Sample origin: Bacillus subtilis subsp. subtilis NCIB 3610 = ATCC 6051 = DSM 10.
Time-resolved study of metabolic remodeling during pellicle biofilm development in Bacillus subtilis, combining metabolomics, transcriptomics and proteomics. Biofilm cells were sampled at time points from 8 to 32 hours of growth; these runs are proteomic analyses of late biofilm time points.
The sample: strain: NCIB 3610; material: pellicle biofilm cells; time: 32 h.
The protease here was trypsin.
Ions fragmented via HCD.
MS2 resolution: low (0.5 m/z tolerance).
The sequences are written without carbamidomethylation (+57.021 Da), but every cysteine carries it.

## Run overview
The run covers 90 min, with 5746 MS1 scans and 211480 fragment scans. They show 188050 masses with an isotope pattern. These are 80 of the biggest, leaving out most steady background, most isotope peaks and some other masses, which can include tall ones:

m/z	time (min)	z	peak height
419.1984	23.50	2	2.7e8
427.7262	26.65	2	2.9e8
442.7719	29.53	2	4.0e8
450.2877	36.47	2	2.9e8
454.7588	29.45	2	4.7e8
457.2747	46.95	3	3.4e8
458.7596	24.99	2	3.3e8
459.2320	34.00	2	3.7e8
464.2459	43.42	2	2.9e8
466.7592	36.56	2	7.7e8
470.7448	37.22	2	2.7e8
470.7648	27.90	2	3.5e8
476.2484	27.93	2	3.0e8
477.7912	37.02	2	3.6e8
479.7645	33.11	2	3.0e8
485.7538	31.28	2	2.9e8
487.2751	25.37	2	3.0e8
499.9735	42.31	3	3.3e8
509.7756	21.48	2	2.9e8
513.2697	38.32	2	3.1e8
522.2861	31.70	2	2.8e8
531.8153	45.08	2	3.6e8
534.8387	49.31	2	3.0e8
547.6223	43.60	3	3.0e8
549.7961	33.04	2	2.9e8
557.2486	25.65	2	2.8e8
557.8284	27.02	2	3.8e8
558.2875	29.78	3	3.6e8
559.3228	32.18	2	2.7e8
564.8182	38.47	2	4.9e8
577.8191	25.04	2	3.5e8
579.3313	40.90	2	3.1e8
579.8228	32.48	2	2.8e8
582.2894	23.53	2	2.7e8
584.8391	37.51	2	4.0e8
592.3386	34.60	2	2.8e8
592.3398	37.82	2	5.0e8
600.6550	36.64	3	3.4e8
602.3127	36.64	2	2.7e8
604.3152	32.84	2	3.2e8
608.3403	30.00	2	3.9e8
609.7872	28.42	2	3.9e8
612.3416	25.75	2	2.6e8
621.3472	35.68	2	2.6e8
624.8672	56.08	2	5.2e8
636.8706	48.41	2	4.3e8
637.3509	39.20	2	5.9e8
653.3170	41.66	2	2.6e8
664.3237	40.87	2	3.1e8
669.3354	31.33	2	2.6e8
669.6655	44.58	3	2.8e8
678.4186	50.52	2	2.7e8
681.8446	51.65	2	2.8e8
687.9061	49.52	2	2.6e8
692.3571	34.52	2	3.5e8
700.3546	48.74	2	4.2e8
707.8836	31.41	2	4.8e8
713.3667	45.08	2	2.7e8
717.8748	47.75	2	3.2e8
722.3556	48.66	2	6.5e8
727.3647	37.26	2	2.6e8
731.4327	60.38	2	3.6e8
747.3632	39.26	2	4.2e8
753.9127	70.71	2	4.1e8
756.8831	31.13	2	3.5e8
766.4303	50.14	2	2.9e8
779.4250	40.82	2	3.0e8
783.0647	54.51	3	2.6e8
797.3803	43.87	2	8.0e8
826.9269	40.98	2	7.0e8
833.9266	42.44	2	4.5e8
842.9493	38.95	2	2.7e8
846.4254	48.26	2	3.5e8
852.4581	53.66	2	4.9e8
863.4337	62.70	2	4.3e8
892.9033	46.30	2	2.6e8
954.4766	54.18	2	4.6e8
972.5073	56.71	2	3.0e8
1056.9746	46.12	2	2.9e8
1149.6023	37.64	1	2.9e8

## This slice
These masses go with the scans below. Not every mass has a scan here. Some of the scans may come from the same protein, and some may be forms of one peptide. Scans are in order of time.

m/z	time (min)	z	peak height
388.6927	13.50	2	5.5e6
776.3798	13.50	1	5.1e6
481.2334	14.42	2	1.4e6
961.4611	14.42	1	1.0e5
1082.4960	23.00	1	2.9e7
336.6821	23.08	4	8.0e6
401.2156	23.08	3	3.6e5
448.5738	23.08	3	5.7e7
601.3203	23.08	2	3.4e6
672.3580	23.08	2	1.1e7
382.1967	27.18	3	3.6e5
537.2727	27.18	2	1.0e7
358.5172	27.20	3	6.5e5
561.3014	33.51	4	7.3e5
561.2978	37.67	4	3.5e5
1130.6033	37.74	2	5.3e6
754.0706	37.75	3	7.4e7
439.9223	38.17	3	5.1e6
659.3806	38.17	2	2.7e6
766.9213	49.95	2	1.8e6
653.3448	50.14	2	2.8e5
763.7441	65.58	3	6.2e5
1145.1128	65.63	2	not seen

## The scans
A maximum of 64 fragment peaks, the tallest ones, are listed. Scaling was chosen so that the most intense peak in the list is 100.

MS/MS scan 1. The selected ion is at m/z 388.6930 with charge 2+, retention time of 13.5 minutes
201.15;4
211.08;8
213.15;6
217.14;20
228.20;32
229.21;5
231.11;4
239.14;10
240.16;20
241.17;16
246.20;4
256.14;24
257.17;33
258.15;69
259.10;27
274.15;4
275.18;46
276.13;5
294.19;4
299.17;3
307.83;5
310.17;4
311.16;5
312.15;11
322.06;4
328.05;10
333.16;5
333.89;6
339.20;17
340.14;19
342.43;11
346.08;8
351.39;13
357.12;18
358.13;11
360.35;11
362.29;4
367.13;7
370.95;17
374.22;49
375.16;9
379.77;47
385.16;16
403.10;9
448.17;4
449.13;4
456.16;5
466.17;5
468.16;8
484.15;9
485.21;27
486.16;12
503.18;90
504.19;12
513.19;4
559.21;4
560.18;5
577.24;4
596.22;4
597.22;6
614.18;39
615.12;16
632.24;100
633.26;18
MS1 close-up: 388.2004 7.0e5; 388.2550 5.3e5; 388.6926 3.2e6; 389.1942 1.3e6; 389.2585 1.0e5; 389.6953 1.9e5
Peaks accounted for: 275.18 = y(2) +QK, 374.22 = y(3) +V, 503.18 = y(4) +E, 632.24 = y(5) +E, 360.35 = y(6)(2+) +S, 274.15 = b(3) +GSE, 403.10 = b(4) +E, 257.17 = y(2)-H2O, 357.12 = y(3)-NH3, 256.14 = b(3)-H2O, 385.16 = b(4)-H2O, 484.15 = b(5)-H2O, 246.20 = a(3), 379.77 = prec-H2O(2+), 375.16 = y(3) M+1, 504.19 = y(4) M+1, 633.26 = y(5) M+1
Putative peptide: GSEEVQK 0.98

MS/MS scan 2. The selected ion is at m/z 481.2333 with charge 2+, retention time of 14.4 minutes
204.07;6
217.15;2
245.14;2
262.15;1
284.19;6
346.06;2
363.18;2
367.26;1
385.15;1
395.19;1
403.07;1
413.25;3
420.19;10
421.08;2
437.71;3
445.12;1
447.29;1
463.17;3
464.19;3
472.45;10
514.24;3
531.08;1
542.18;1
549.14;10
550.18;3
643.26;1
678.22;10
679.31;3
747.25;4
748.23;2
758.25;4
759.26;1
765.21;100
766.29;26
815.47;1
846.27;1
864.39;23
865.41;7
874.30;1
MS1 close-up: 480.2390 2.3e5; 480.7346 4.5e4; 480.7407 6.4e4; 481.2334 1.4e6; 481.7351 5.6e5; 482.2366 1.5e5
Peaks accounted for: 420.19 = y(4), 549.14 = y(5) +E, 678.22 = y(6) +E, 765.21 = y(7) +S, 864.39 = y(8) +V, 284.19 = b(3) +PVS, 413.25 = b(4) +E, 747.25 = y(7)-H2O, 514.24 = a(5), 472.45 = prec-H2O(2+), 421.08 = y(4) M+1, 550.18 = y(5) M+1, 679.31 = y(6) M+1, 766.29 = y(7) M+1, 865.41 = y(8) M+1
Putative peptide: PVSEEGTSR 0.99

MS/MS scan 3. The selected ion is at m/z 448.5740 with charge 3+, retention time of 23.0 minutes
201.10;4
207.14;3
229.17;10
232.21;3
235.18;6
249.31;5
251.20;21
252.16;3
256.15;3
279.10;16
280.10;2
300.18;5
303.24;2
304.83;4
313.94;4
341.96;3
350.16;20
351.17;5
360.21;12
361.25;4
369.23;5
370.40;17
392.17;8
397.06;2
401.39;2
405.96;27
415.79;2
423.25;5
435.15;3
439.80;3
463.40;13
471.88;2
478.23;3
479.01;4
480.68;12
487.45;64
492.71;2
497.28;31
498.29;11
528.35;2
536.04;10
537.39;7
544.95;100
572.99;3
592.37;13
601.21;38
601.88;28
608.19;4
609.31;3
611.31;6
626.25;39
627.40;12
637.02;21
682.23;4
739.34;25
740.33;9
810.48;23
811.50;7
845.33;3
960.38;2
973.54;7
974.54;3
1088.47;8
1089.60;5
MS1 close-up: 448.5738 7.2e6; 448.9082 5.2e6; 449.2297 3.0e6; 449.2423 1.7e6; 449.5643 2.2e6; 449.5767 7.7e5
Peaks accounted for: 360.21 = y(3) +GRK, 497.28 = y(4) +H, 626.25 = y(5) +E, 739.34 = y(6) +I, 370.40 = y(6)(2+), 810.48 = y(7) +A, 405.96 = y(7)(2+), 973.54 = y(8) +Y, 487.45 = y(8)(2+), 1088.47 = y(9) +D, 544.95 = y(9)(2+), 601.21 = y(10)(2+) +I, 637.02 = y(11)(2+) +A, 256.15 = b(3) +AAI, 492.71 = b(9)(2+), 592.37 = y(10)-H2O(2+), 498.29 = y(4) M+1, 627.40 = y(5) M+1, 740.33 = y(6) M+1, 811.50 = y(7) M+1, 974.54 = y(8) M+1, 1089.60 = y(9) M+1
Putative peptide: AAIDYAIEHGRK 0.99

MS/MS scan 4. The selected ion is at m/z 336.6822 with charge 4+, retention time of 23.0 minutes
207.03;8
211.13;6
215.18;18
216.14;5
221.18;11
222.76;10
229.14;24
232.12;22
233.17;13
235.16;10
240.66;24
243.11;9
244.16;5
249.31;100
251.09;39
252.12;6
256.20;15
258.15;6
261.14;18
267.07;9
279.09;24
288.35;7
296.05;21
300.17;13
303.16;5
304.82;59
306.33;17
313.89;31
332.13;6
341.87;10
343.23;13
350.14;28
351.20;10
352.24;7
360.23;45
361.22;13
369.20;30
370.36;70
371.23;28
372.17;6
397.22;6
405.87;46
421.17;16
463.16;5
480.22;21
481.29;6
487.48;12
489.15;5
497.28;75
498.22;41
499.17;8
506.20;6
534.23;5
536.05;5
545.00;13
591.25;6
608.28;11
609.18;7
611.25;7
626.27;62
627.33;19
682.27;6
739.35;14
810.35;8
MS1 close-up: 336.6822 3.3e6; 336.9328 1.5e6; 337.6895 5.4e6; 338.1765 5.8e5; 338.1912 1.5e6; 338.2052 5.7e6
The same neutral mass as scan 3, in a different charge state and at about the same time. Shared peaks include that scan's y(4), y(5), y(6), y(6)(2+), y(7), y(7)(2+), y(8)(2+) and y(9)(2+).
Peaks accounted for: 360.23 = y(3) +GRK, 497.28 = y(4) +H, 249.31 = y(4)(2+), 626.27 = y(5) +E, 313.89 = y(5)(2+), 739.35 = y(6) +I, 370.36 = y(6)(2+), 810.35 = y(7) +A, 405.87 = y(7)(2+), 487.48 = y(8)(2+) +Y, 545.00 = y(9)(2+) +D, 256.20 = b(3) +AAI, 534.23 = b(5) +DY, 480.22 = y(4)-NH3, 608.28 = y(5)-H2O, 343.23 = y(3)-NH3 or a(4), 361.22 = y(3) M+1, 481.29 = y(4)-NH3 M+1, 627.33 = y(5) M+1
Putative peptide: AAIDYAIEHGRK 0.99

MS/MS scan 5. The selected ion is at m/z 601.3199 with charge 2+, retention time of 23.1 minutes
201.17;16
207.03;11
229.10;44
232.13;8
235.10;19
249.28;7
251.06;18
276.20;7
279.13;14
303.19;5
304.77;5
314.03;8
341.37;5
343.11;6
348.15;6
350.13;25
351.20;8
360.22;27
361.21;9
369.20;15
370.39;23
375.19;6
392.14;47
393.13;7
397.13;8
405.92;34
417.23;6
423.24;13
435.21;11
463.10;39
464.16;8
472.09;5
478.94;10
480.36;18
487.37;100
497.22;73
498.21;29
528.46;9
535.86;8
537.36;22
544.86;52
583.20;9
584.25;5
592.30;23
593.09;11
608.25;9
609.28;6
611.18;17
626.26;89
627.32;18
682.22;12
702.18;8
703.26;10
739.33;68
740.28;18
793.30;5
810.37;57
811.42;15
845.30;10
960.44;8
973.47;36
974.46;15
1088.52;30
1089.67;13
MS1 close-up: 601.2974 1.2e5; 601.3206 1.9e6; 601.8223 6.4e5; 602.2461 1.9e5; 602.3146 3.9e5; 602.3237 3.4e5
Compared with scan 4, the neutral mass is about 142.07 Da lighter. The two peak together, so the shorter may have broken off the longer in the ion source. Shared peaks include that scan's y(4), y(5), y(6), y(6)(2+), y(7), y(7)(2+), y(8)(2+) and y(9)(2+). Moved by the same mass: scan 4's b(5) to 392.14 (b(3) here).
Peaks accounted for: 303.19 = y(2) +RK, 360.22 = y(3) +G, 497.22 = y(4) +H, 626.26 = y(5) +E, 739.33 = y(6) +I, 370.39 = y(6)(2+), 810.37 = y(7) +A, 405.92 = y(7)(2+), 973.47 = y(8) +Y, 487.37 = y(8)(2+), 1088.52 = y(9) +D, 544.86 = y(9)(2+), 229.10 = b(2) +ID, 392.14 = b(3) +Y, 463.10 = b(4) +A, 528.46 = b(9)(2+), 343.11 = y(3)-NH3, 608.25 = y(5)-H2O, 304.77 = y(5)-H2O(2+), 793.30 = y(7)-NH3, 535.86 = y(9)-H2O(2+), 201.17 = a(2), 435.21 = a(4), 592.30 = prec-H2O(2+), 361.21 = y(3) M+1, 393.13 = b(3) M+1, 464.16 = b(4) M+1, 498.21 = y(4) M+1, 627.32 = y(5) M+1, 740.28 = y(6) M+1, 811.42 = y(7) M+1, 974.46 = y(8) M+1, 1089.67 = y(9) M+1
Putative peptide: IDYAIEHGRK 0.99

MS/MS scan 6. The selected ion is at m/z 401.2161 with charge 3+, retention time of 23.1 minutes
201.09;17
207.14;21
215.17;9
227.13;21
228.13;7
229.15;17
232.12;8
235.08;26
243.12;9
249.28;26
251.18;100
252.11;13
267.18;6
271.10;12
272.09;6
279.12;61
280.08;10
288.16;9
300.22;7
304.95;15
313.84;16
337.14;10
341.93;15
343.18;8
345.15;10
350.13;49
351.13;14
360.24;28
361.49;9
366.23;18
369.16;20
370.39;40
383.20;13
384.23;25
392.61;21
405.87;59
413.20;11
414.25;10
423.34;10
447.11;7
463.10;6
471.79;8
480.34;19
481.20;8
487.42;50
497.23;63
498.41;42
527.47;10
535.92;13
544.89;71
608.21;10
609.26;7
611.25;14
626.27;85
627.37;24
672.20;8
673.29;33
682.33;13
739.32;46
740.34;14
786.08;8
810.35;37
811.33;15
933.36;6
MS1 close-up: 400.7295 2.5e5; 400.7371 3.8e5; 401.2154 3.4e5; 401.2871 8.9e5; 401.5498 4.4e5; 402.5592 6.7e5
The same neutral mass as scan 5, in a different charge state and at about the same time. The peaks in common include scan 5's y(4), y(5), y(6), y(6)(2+), y(7), y(7)(2+), y(8)(2+) and y(9)(2+).
Peaks accounted for: 360.24 = y(3) +GRK, 497.23 = y(4) +H, 249.28 = y(4)(2+), 626.27 = y(5) +E, 313.84 = y(5)(2+), 739.32 = y(6) +I, 370.39 = y(6)(2+), 810.35 = y(7) +A, 405.87 = y(7)(2+), 271.10 = y(7)(3+), 487.42 = y(8)(2+) +Y, 544.89 = y(9)(2+) +D, 229.15 = b(2) +ID, 463.10 = b(4) +YA, 201.09 = a(2), 627.37 = y(5) M+1, 740.34 = y(6) M+1, 811.33 = y(7) M+1
Putative peptide: IDYAIEHGRK 0.99

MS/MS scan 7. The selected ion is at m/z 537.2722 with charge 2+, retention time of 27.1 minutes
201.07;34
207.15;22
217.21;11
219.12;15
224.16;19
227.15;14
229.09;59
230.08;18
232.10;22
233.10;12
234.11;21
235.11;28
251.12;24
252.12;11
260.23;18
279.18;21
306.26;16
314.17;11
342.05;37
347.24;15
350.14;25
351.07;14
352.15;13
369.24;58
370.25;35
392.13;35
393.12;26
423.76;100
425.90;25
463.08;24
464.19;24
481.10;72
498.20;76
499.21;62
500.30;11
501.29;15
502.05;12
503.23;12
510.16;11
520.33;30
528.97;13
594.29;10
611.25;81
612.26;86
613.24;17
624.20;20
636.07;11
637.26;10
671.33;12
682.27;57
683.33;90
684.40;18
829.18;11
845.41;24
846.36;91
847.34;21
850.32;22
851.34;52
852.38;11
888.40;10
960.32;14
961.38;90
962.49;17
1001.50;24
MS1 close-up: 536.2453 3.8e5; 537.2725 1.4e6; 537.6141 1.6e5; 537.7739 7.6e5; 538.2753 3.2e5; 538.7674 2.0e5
Compared with scan 5, the neutral mass is about 128.10 Da lighter. Shared peaks include that scan's b(2) and b(3). Shifted by that mass, divided by the ion's charge: scan 5's y(3) to 232.10 (y(2) here), y(4) to 369.24 (y(3) here), y(5) to 498.20 (y(4) here), y(6) to 611.25 (y(5) here), y(6)(2+) to 306.26 (y(5)(2+) here).
Peaks accounted for: 232.10 = y(2) +GR, 369.24 = y(3) +H, 498.20 = y(4) +E, 611.25 = y(5) +I, 306.26 = y(5)(2+), 682.27 = y(6) +A, 845.41 = y(7) +Y, 960.32 = y(8) +D, 229.09 = b(2) +ID, 392.13 = b(3) +Y, 594.29 = y(5)-NH3, 201.07 = a(2)
Putative peptide: IDYAIEHGR 0.99

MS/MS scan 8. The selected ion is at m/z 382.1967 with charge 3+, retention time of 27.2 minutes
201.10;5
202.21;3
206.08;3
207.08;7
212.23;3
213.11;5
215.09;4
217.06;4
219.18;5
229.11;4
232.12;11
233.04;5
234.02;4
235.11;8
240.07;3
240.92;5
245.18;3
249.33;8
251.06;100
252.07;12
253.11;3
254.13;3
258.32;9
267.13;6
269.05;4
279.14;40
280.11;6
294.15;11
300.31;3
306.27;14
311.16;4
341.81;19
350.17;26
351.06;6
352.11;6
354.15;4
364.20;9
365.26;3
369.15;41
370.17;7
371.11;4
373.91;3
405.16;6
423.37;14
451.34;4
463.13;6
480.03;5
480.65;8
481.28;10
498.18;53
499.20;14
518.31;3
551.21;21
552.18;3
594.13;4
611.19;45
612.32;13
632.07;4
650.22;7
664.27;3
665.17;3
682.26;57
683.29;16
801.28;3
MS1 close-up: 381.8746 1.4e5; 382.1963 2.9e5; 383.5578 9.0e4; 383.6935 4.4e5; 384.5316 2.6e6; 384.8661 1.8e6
Compared with scan 7, the neutral mass is about 71.04 Da heavier. The two peak together, so the shorter may have broken off the longer in the ion source. The peaks in common include scan 7's y(2), y(3), y(4), y(5), y(5)(2+) and y(6). Shifted by that mass: scan 7's b(3) to 463.13 (b(4) here).
Peaks accounted for: 232.12 = y(2) +GR, 369.15 = y(3) +H, 498.18 = y(4) +E, 611.19 = y(5) +I, 306.27 = y(5)(2+), 682.26 = y(6) +A, 341.81 = y(6)(2+), 423.37 = y(7)(2+) +Y, 480.65 = y(8)(2+) +D, 463.13 = b(4), 215.09 = y(2)-NH3, 370.17 = y(3) M+1, 499.20 = y(4) M+1, 612.32 = y(5) M+1, 683.29 = y(6) M+1
Putative peptide: AIDYAIEHGR 0.99

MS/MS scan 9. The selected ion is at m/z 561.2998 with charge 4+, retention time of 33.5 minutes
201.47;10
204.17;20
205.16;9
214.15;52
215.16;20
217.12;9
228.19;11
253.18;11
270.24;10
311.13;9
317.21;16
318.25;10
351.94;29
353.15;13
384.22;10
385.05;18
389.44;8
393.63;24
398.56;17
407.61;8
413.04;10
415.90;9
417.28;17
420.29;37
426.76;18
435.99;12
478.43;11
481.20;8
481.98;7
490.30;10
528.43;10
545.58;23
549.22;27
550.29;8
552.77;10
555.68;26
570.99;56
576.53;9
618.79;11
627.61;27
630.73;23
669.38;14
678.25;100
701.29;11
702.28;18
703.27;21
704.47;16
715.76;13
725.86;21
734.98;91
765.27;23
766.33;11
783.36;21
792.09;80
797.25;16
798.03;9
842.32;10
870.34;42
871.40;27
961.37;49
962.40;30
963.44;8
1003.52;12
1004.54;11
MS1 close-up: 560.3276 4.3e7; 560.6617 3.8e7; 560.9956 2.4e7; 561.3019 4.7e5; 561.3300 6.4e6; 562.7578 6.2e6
Peaks accounted for: 420.29 = y(4), 549.22 = y(5) +E, 678.25 = y(6) +E, 765.27 = y(7) +S, 961.37 = y(9) +PV, 481.20 = y(9)(2+), 545.58 = y(10)(2+) +K, 417.28 = b(3) +IRF, 870.34 = b(8), 783.36 = b(15)(2+), 550.29 = y(5) M+1, 766.33 = y(7) M+1, 871.40 = b(8) M+1, 962.40 = y(9) M+1
Putative peptide: IRFPET[Dehydrated]SGIGIKPVSEEGTSR 0.40 or IRFPETS[Dehydrated]GIGIKPVSEEGTSR 0.30 or IRFPE[Dehydrated]TSGIGIKPVSEEGTSR 0.20

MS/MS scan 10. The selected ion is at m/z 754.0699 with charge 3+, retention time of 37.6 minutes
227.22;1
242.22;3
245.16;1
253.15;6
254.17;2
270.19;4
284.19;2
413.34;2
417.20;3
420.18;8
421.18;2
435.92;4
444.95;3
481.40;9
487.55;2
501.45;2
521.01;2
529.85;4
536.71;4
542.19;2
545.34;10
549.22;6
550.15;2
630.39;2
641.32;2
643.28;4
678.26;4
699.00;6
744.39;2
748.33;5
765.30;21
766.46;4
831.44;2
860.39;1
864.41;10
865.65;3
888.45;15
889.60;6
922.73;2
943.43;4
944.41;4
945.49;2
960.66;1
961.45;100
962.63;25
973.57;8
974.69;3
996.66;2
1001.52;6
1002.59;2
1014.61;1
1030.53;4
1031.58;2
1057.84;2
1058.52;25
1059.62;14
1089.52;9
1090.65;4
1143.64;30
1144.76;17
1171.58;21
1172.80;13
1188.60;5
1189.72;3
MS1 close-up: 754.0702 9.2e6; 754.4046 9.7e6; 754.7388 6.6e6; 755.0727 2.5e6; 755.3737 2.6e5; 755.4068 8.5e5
Against scan 2, this peptide measures about 1298.74 Da heavier. Shared peaks include scan 2's y(4), y(5), y(6), y(7) and y(8).
Peaks accounted for: 420.18 = y(4), 549.22 = y(5) +E, 678.26 = y(6) +E, 765.30 = y(7) +S, 864.41 = y(8) +V, 961.45 = y(9) +P, 481.40 = y(9)(2+), 1089.52 = y(10) +K, 545.34 = y(10)(2+), 922.73 = y(18)(2+), 270.19 = b(2) +IR, 417.20 = b(3) +F, 643.28 = b(5) +PE, 744.39 = b(6) +T, 831.44 = b(7) +S, 888.45 = b(8) +G, 1001.52 = b(9) +I, 1058.52 = b(10) +G, 529.85 = b(10)(2+), 1171.58 = b(11) +I, 699.00 = b(13)(2+) +KP, 943.43 = y(9)-H2O, 253.15 = b(2)-NH3, 242.22 = a(2), 973.57 = a(9), 1143.64 = a(11), 421.18 = y(4) M+1, 550.15 = y(5) M+1, 766.46 = y(7) M+1, 889.60 = b(8) M+1, 962.63 = y(9) M+1, 1002.59 = b(9) M+1, 1059.62 = b(10) M+1, 1090.65 = y(10) M+1
Putative peptide: IRFPETSGIGIKPVSEEGTSR 0.99

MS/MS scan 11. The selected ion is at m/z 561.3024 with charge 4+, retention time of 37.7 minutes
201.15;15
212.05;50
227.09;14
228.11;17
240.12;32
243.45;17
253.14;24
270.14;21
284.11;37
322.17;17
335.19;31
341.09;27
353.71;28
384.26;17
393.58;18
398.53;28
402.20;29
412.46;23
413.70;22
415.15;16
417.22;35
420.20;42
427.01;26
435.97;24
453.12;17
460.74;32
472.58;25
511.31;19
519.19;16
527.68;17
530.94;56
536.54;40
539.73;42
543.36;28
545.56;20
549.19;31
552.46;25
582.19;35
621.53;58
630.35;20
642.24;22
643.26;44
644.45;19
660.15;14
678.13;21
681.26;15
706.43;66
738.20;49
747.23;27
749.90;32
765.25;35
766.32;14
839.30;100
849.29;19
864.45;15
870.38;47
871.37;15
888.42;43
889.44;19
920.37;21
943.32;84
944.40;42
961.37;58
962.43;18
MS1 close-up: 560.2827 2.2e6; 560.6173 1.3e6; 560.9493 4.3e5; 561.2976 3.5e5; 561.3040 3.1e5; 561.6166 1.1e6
Peaks accounted for: no ion series assigned
Putative peptide: unidentified

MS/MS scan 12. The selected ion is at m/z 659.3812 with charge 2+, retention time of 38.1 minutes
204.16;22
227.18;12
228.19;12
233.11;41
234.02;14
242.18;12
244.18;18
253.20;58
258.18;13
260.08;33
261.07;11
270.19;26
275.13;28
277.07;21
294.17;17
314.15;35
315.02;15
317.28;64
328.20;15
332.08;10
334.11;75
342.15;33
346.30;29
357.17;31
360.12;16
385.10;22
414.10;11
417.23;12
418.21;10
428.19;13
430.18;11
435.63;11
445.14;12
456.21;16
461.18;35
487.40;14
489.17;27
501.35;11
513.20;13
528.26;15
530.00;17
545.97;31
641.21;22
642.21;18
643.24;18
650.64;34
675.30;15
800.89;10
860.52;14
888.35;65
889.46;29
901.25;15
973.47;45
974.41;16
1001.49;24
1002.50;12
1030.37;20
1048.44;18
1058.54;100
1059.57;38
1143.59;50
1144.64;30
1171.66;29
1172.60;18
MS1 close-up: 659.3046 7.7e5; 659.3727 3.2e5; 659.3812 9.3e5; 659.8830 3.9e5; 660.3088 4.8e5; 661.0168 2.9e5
Relative to scan 10, this peptide measures about 942.44 Da lighter. Shared peaks include scan 10's b(2), b(3), b(5), b(8), b(9), b(10) and b(11).
Peaks accounted for: 260.08 = y(2) +IK, 317.28 = y(3) +G, 430.18 = y(4) +I, 487.40 = y(5) +G, 675.30 = y(7) +TS, 1048.44 = y(10) +FPE, 270.19 = b(2) +IR, 417.23 = b(3) +F, 643.24 = b(5) +PE, 888.35 = b(8) +TSG, 1001.49 = b(9) +I, 1058.54 = b(10) +G, 1171.66 = b(11) +I, 253.20 = b(2)-NH3, 242.18 = a(2) or y(2)-H2O, 650.64 = prec-H2O(2+), 889.46 = b(8) M+1, 1002.50 = b(9) M+1, 1059.57 = b(10) M+1, 1172.60 = b(11) M+1
Putative peptide: IRFPETSGIGIK 0.99

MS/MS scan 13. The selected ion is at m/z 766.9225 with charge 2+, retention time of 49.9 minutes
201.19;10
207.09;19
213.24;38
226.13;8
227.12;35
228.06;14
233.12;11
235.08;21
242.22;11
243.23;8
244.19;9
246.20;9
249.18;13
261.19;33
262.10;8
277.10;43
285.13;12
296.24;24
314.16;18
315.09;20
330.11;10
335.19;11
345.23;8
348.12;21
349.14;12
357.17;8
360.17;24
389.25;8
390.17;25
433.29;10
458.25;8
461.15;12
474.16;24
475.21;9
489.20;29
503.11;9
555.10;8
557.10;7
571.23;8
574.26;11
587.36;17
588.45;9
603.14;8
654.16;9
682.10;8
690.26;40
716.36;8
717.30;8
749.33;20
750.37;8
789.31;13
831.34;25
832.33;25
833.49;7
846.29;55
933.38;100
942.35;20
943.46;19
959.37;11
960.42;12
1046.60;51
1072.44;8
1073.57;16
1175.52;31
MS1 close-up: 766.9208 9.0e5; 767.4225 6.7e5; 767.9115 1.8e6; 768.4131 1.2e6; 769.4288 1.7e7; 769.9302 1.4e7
Peaks accounted for: 261.19 = y(2) +NK, 360.17 = y(3) +V, 475.21 = y(4) +N[Deamidated], 831.34 = y(7) +NEL, 959.37 = y(8) +Q, 1072.44 = y(9) +L, 227.12 = b(2) +LI, 314.16 = b(3) +S, 461.15 = b(4) +F, 574.26 = b(5) +L, 458.25 = y(4)-NH3, 571.23 = y(5)-NH3, 296.24 = b(3)-H2O, 433.29 = a(4)
Putative peptide: LISFLQNELN[Deamidated]VNK 0.50 or LISFLQN[Deamidated]ELNVNK 0.45

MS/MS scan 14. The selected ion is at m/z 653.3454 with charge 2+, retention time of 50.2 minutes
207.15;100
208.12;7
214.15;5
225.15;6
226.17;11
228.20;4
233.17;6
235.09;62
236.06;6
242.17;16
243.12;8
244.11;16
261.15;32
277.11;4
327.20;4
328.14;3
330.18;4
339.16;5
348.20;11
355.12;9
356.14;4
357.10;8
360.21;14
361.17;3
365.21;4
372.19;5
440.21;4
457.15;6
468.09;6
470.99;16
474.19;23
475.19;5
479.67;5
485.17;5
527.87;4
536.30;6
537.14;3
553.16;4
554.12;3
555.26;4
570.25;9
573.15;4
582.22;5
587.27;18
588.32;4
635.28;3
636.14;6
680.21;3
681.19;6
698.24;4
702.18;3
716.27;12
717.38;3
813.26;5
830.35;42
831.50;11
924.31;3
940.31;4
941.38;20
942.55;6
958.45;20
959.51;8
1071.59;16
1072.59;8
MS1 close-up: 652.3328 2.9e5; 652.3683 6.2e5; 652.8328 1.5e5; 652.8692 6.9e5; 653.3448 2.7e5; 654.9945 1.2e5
Peaks accounted for: 261.15 = y(2) +NK, 360.21 = y(3) +V, 474.19 = y(4) +N, 587.27 = y(5) +L, 716.27 = y(6) +E, 830.35 = y(7) +N, 958.45 = y(8) +Q, 1071.59 = y(9) +L, 536.30 = y(9)(2+), 235.09 = b(2) +SF, 348.20 = b(3) +L, 244.11 = y(2)-NH3, 457.15 = y(4)-NH3, 570.25 = y(5)-NH3, 941.38 = y(8)-NH3, 330.18 = b(3)-H2O, 573.15 = b(5)-NH3, 207.15 = a(2), 361.17 = y(3) M+1, 475.19 = y(4) M+1, 588.32 = y(5) M+1, 717.38 = y(6) M+1, 831.50 = y(7) M+1, 942.55 = y(8)-NH3 M+1, 959.51 = y(8) M+1, 1072.59 = y(9) M+1
Putative peptide: SFLQNELNVNK 0.99

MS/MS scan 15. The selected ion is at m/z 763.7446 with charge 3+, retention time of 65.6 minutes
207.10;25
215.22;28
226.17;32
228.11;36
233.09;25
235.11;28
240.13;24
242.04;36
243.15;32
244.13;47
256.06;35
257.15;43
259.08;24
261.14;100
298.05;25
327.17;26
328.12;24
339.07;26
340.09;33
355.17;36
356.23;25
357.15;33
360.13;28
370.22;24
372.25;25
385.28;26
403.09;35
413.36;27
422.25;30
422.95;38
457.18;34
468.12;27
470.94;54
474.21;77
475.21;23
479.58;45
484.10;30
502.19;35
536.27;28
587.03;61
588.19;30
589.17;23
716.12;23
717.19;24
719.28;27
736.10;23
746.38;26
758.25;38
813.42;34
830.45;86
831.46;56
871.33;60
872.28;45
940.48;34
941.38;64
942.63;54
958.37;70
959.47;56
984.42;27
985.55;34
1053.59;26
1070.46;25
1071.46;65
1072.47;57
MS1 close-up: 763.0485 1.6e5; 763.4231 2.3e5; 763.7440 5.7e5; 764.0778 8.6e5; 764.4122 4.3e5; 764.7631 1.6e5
Compared with scan 14, this peptide measures about 983.54 Da heavier. The peaks in common include that scan's y(2), y(3), y(4) and y(8).
Peaks accounted for: 261.14 = y(2) +NK, 360.13 = y(3) +V, 474.21 = y(4) +N, 958.37 = y(8), 403.09 = b(4), 502.19 = b(5) +V, 758.25 = b(7) +QK, 871.33 = b(8) +L, 984.42 = b(9) +I, 484.10 = b(5)-H2O, 536.27 = b(10)(2+) or y(9)(2+), 830.45 = y(14)(2+) or y(7), 1071.46 = y(9) or b(10), 475.21 = y(4) M+1
Putative peptide: GSEEVQKLISFLQNELNVNK 0.99

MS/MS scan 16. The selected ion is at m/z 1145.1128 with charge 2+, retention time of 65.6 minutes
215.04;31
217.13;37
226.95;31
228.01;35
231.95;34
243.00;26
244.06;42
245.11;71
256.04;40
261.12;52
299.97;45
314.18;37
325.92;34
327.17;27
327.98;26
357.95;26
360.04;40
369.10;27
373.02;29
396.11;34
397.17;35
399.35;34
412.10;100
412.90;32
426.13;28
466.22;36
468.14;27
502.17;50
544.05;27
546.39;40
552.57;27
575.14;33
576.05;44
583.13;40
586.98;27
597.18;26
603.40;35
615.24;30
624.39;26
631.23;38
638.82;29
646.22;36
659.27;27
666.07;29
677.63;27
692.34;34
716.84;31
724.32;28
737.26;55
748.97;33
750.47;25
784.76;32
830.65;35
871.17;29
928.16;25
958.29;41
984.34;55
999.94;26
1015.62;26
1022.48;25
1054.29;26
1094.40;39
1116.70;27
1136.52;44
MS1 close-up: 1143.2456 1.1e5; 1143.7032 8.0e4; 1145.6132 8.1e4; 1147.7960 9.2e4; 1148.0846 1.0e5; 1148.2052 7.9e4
The same neutral mass as scan 15, at another charge and at about the same time. The peaks in common include that scan's b(5), b(8), b(9), y(2), y(3) and y(8).
Peaks accounted for: 261.12 = y(2) +NK, 360.04 = y(3) +V, 958.29 = y(8), 1116.70 = y(19)(2+), 502.17 = b(5), 871.17 = b(8) +QKL, 984.34 = b(9) +I, 243.00 = y(2)-H2O, 256.04 = b(3)-H2O
Putative peptide: GSEEVQKLISFLQNELNVNK 0.99

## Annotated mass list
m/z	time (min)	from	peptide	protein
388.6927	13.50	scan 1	GSEEVQK	icd
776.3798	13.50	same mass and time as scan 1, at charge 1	GSEEVQK	icd
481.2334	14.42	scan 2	PVSEEGTSR	icd
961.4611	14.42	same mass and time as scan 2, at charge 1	PVSEEGTSR	icd
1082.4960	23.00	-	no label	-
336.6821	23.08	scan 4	AAIDYAIEHGRK	icd
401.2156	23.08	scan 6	IDYAIEHGRK	icd
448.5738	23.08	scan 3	AAIDYAIEHGRK	icd
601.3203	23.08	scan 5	IDYAIEHGRK	icd
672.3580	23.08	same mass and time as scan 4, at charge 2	AAIDYAIEHGRK	icd
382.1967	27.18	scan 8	AIDYAIEHGR	icd
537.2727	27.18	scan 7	IDYAIEHGR	icd
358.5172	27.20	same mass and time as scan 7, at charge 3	IDYAIEHGR	icd
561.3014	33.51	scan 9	IRFPET[Dehydrated]SGIGIKPVSEEGTSR (site uncertain)	icd
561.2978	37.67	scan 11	no label	-
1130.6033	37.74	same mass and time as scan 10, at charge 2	IRFPETSGIGIKPVSEEGTSR	icd
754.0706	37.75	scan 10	IRFPETSGIGIKPVSEEGTSR	icd
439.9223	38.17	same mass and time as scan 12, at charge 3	IRFPETSGIGIK	icd
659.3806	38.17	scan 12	IRFPETSGIGIK	icd
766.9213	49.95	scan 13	LISFLQNELN[Deamidated]VNK (site uncertain)	icd
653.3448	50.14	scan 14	SFLQNELNVNK	icd
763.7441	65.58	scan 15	GSEEVQKLISFLQNELNVNK	icd
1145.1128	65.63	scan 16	GSEEVQKLISFLQNELNVNK	icd

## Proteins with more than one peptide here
- Scans 1, 2, 3, 4, 5, 6, 7, 8, 9, 10, 12, 13, 14, 15 and 16: 11 peptides of Isocitrate dehydrogenase [NADP] (icd, P39126). These scans cover residues 159-199 and 203-214 of its 423 residues.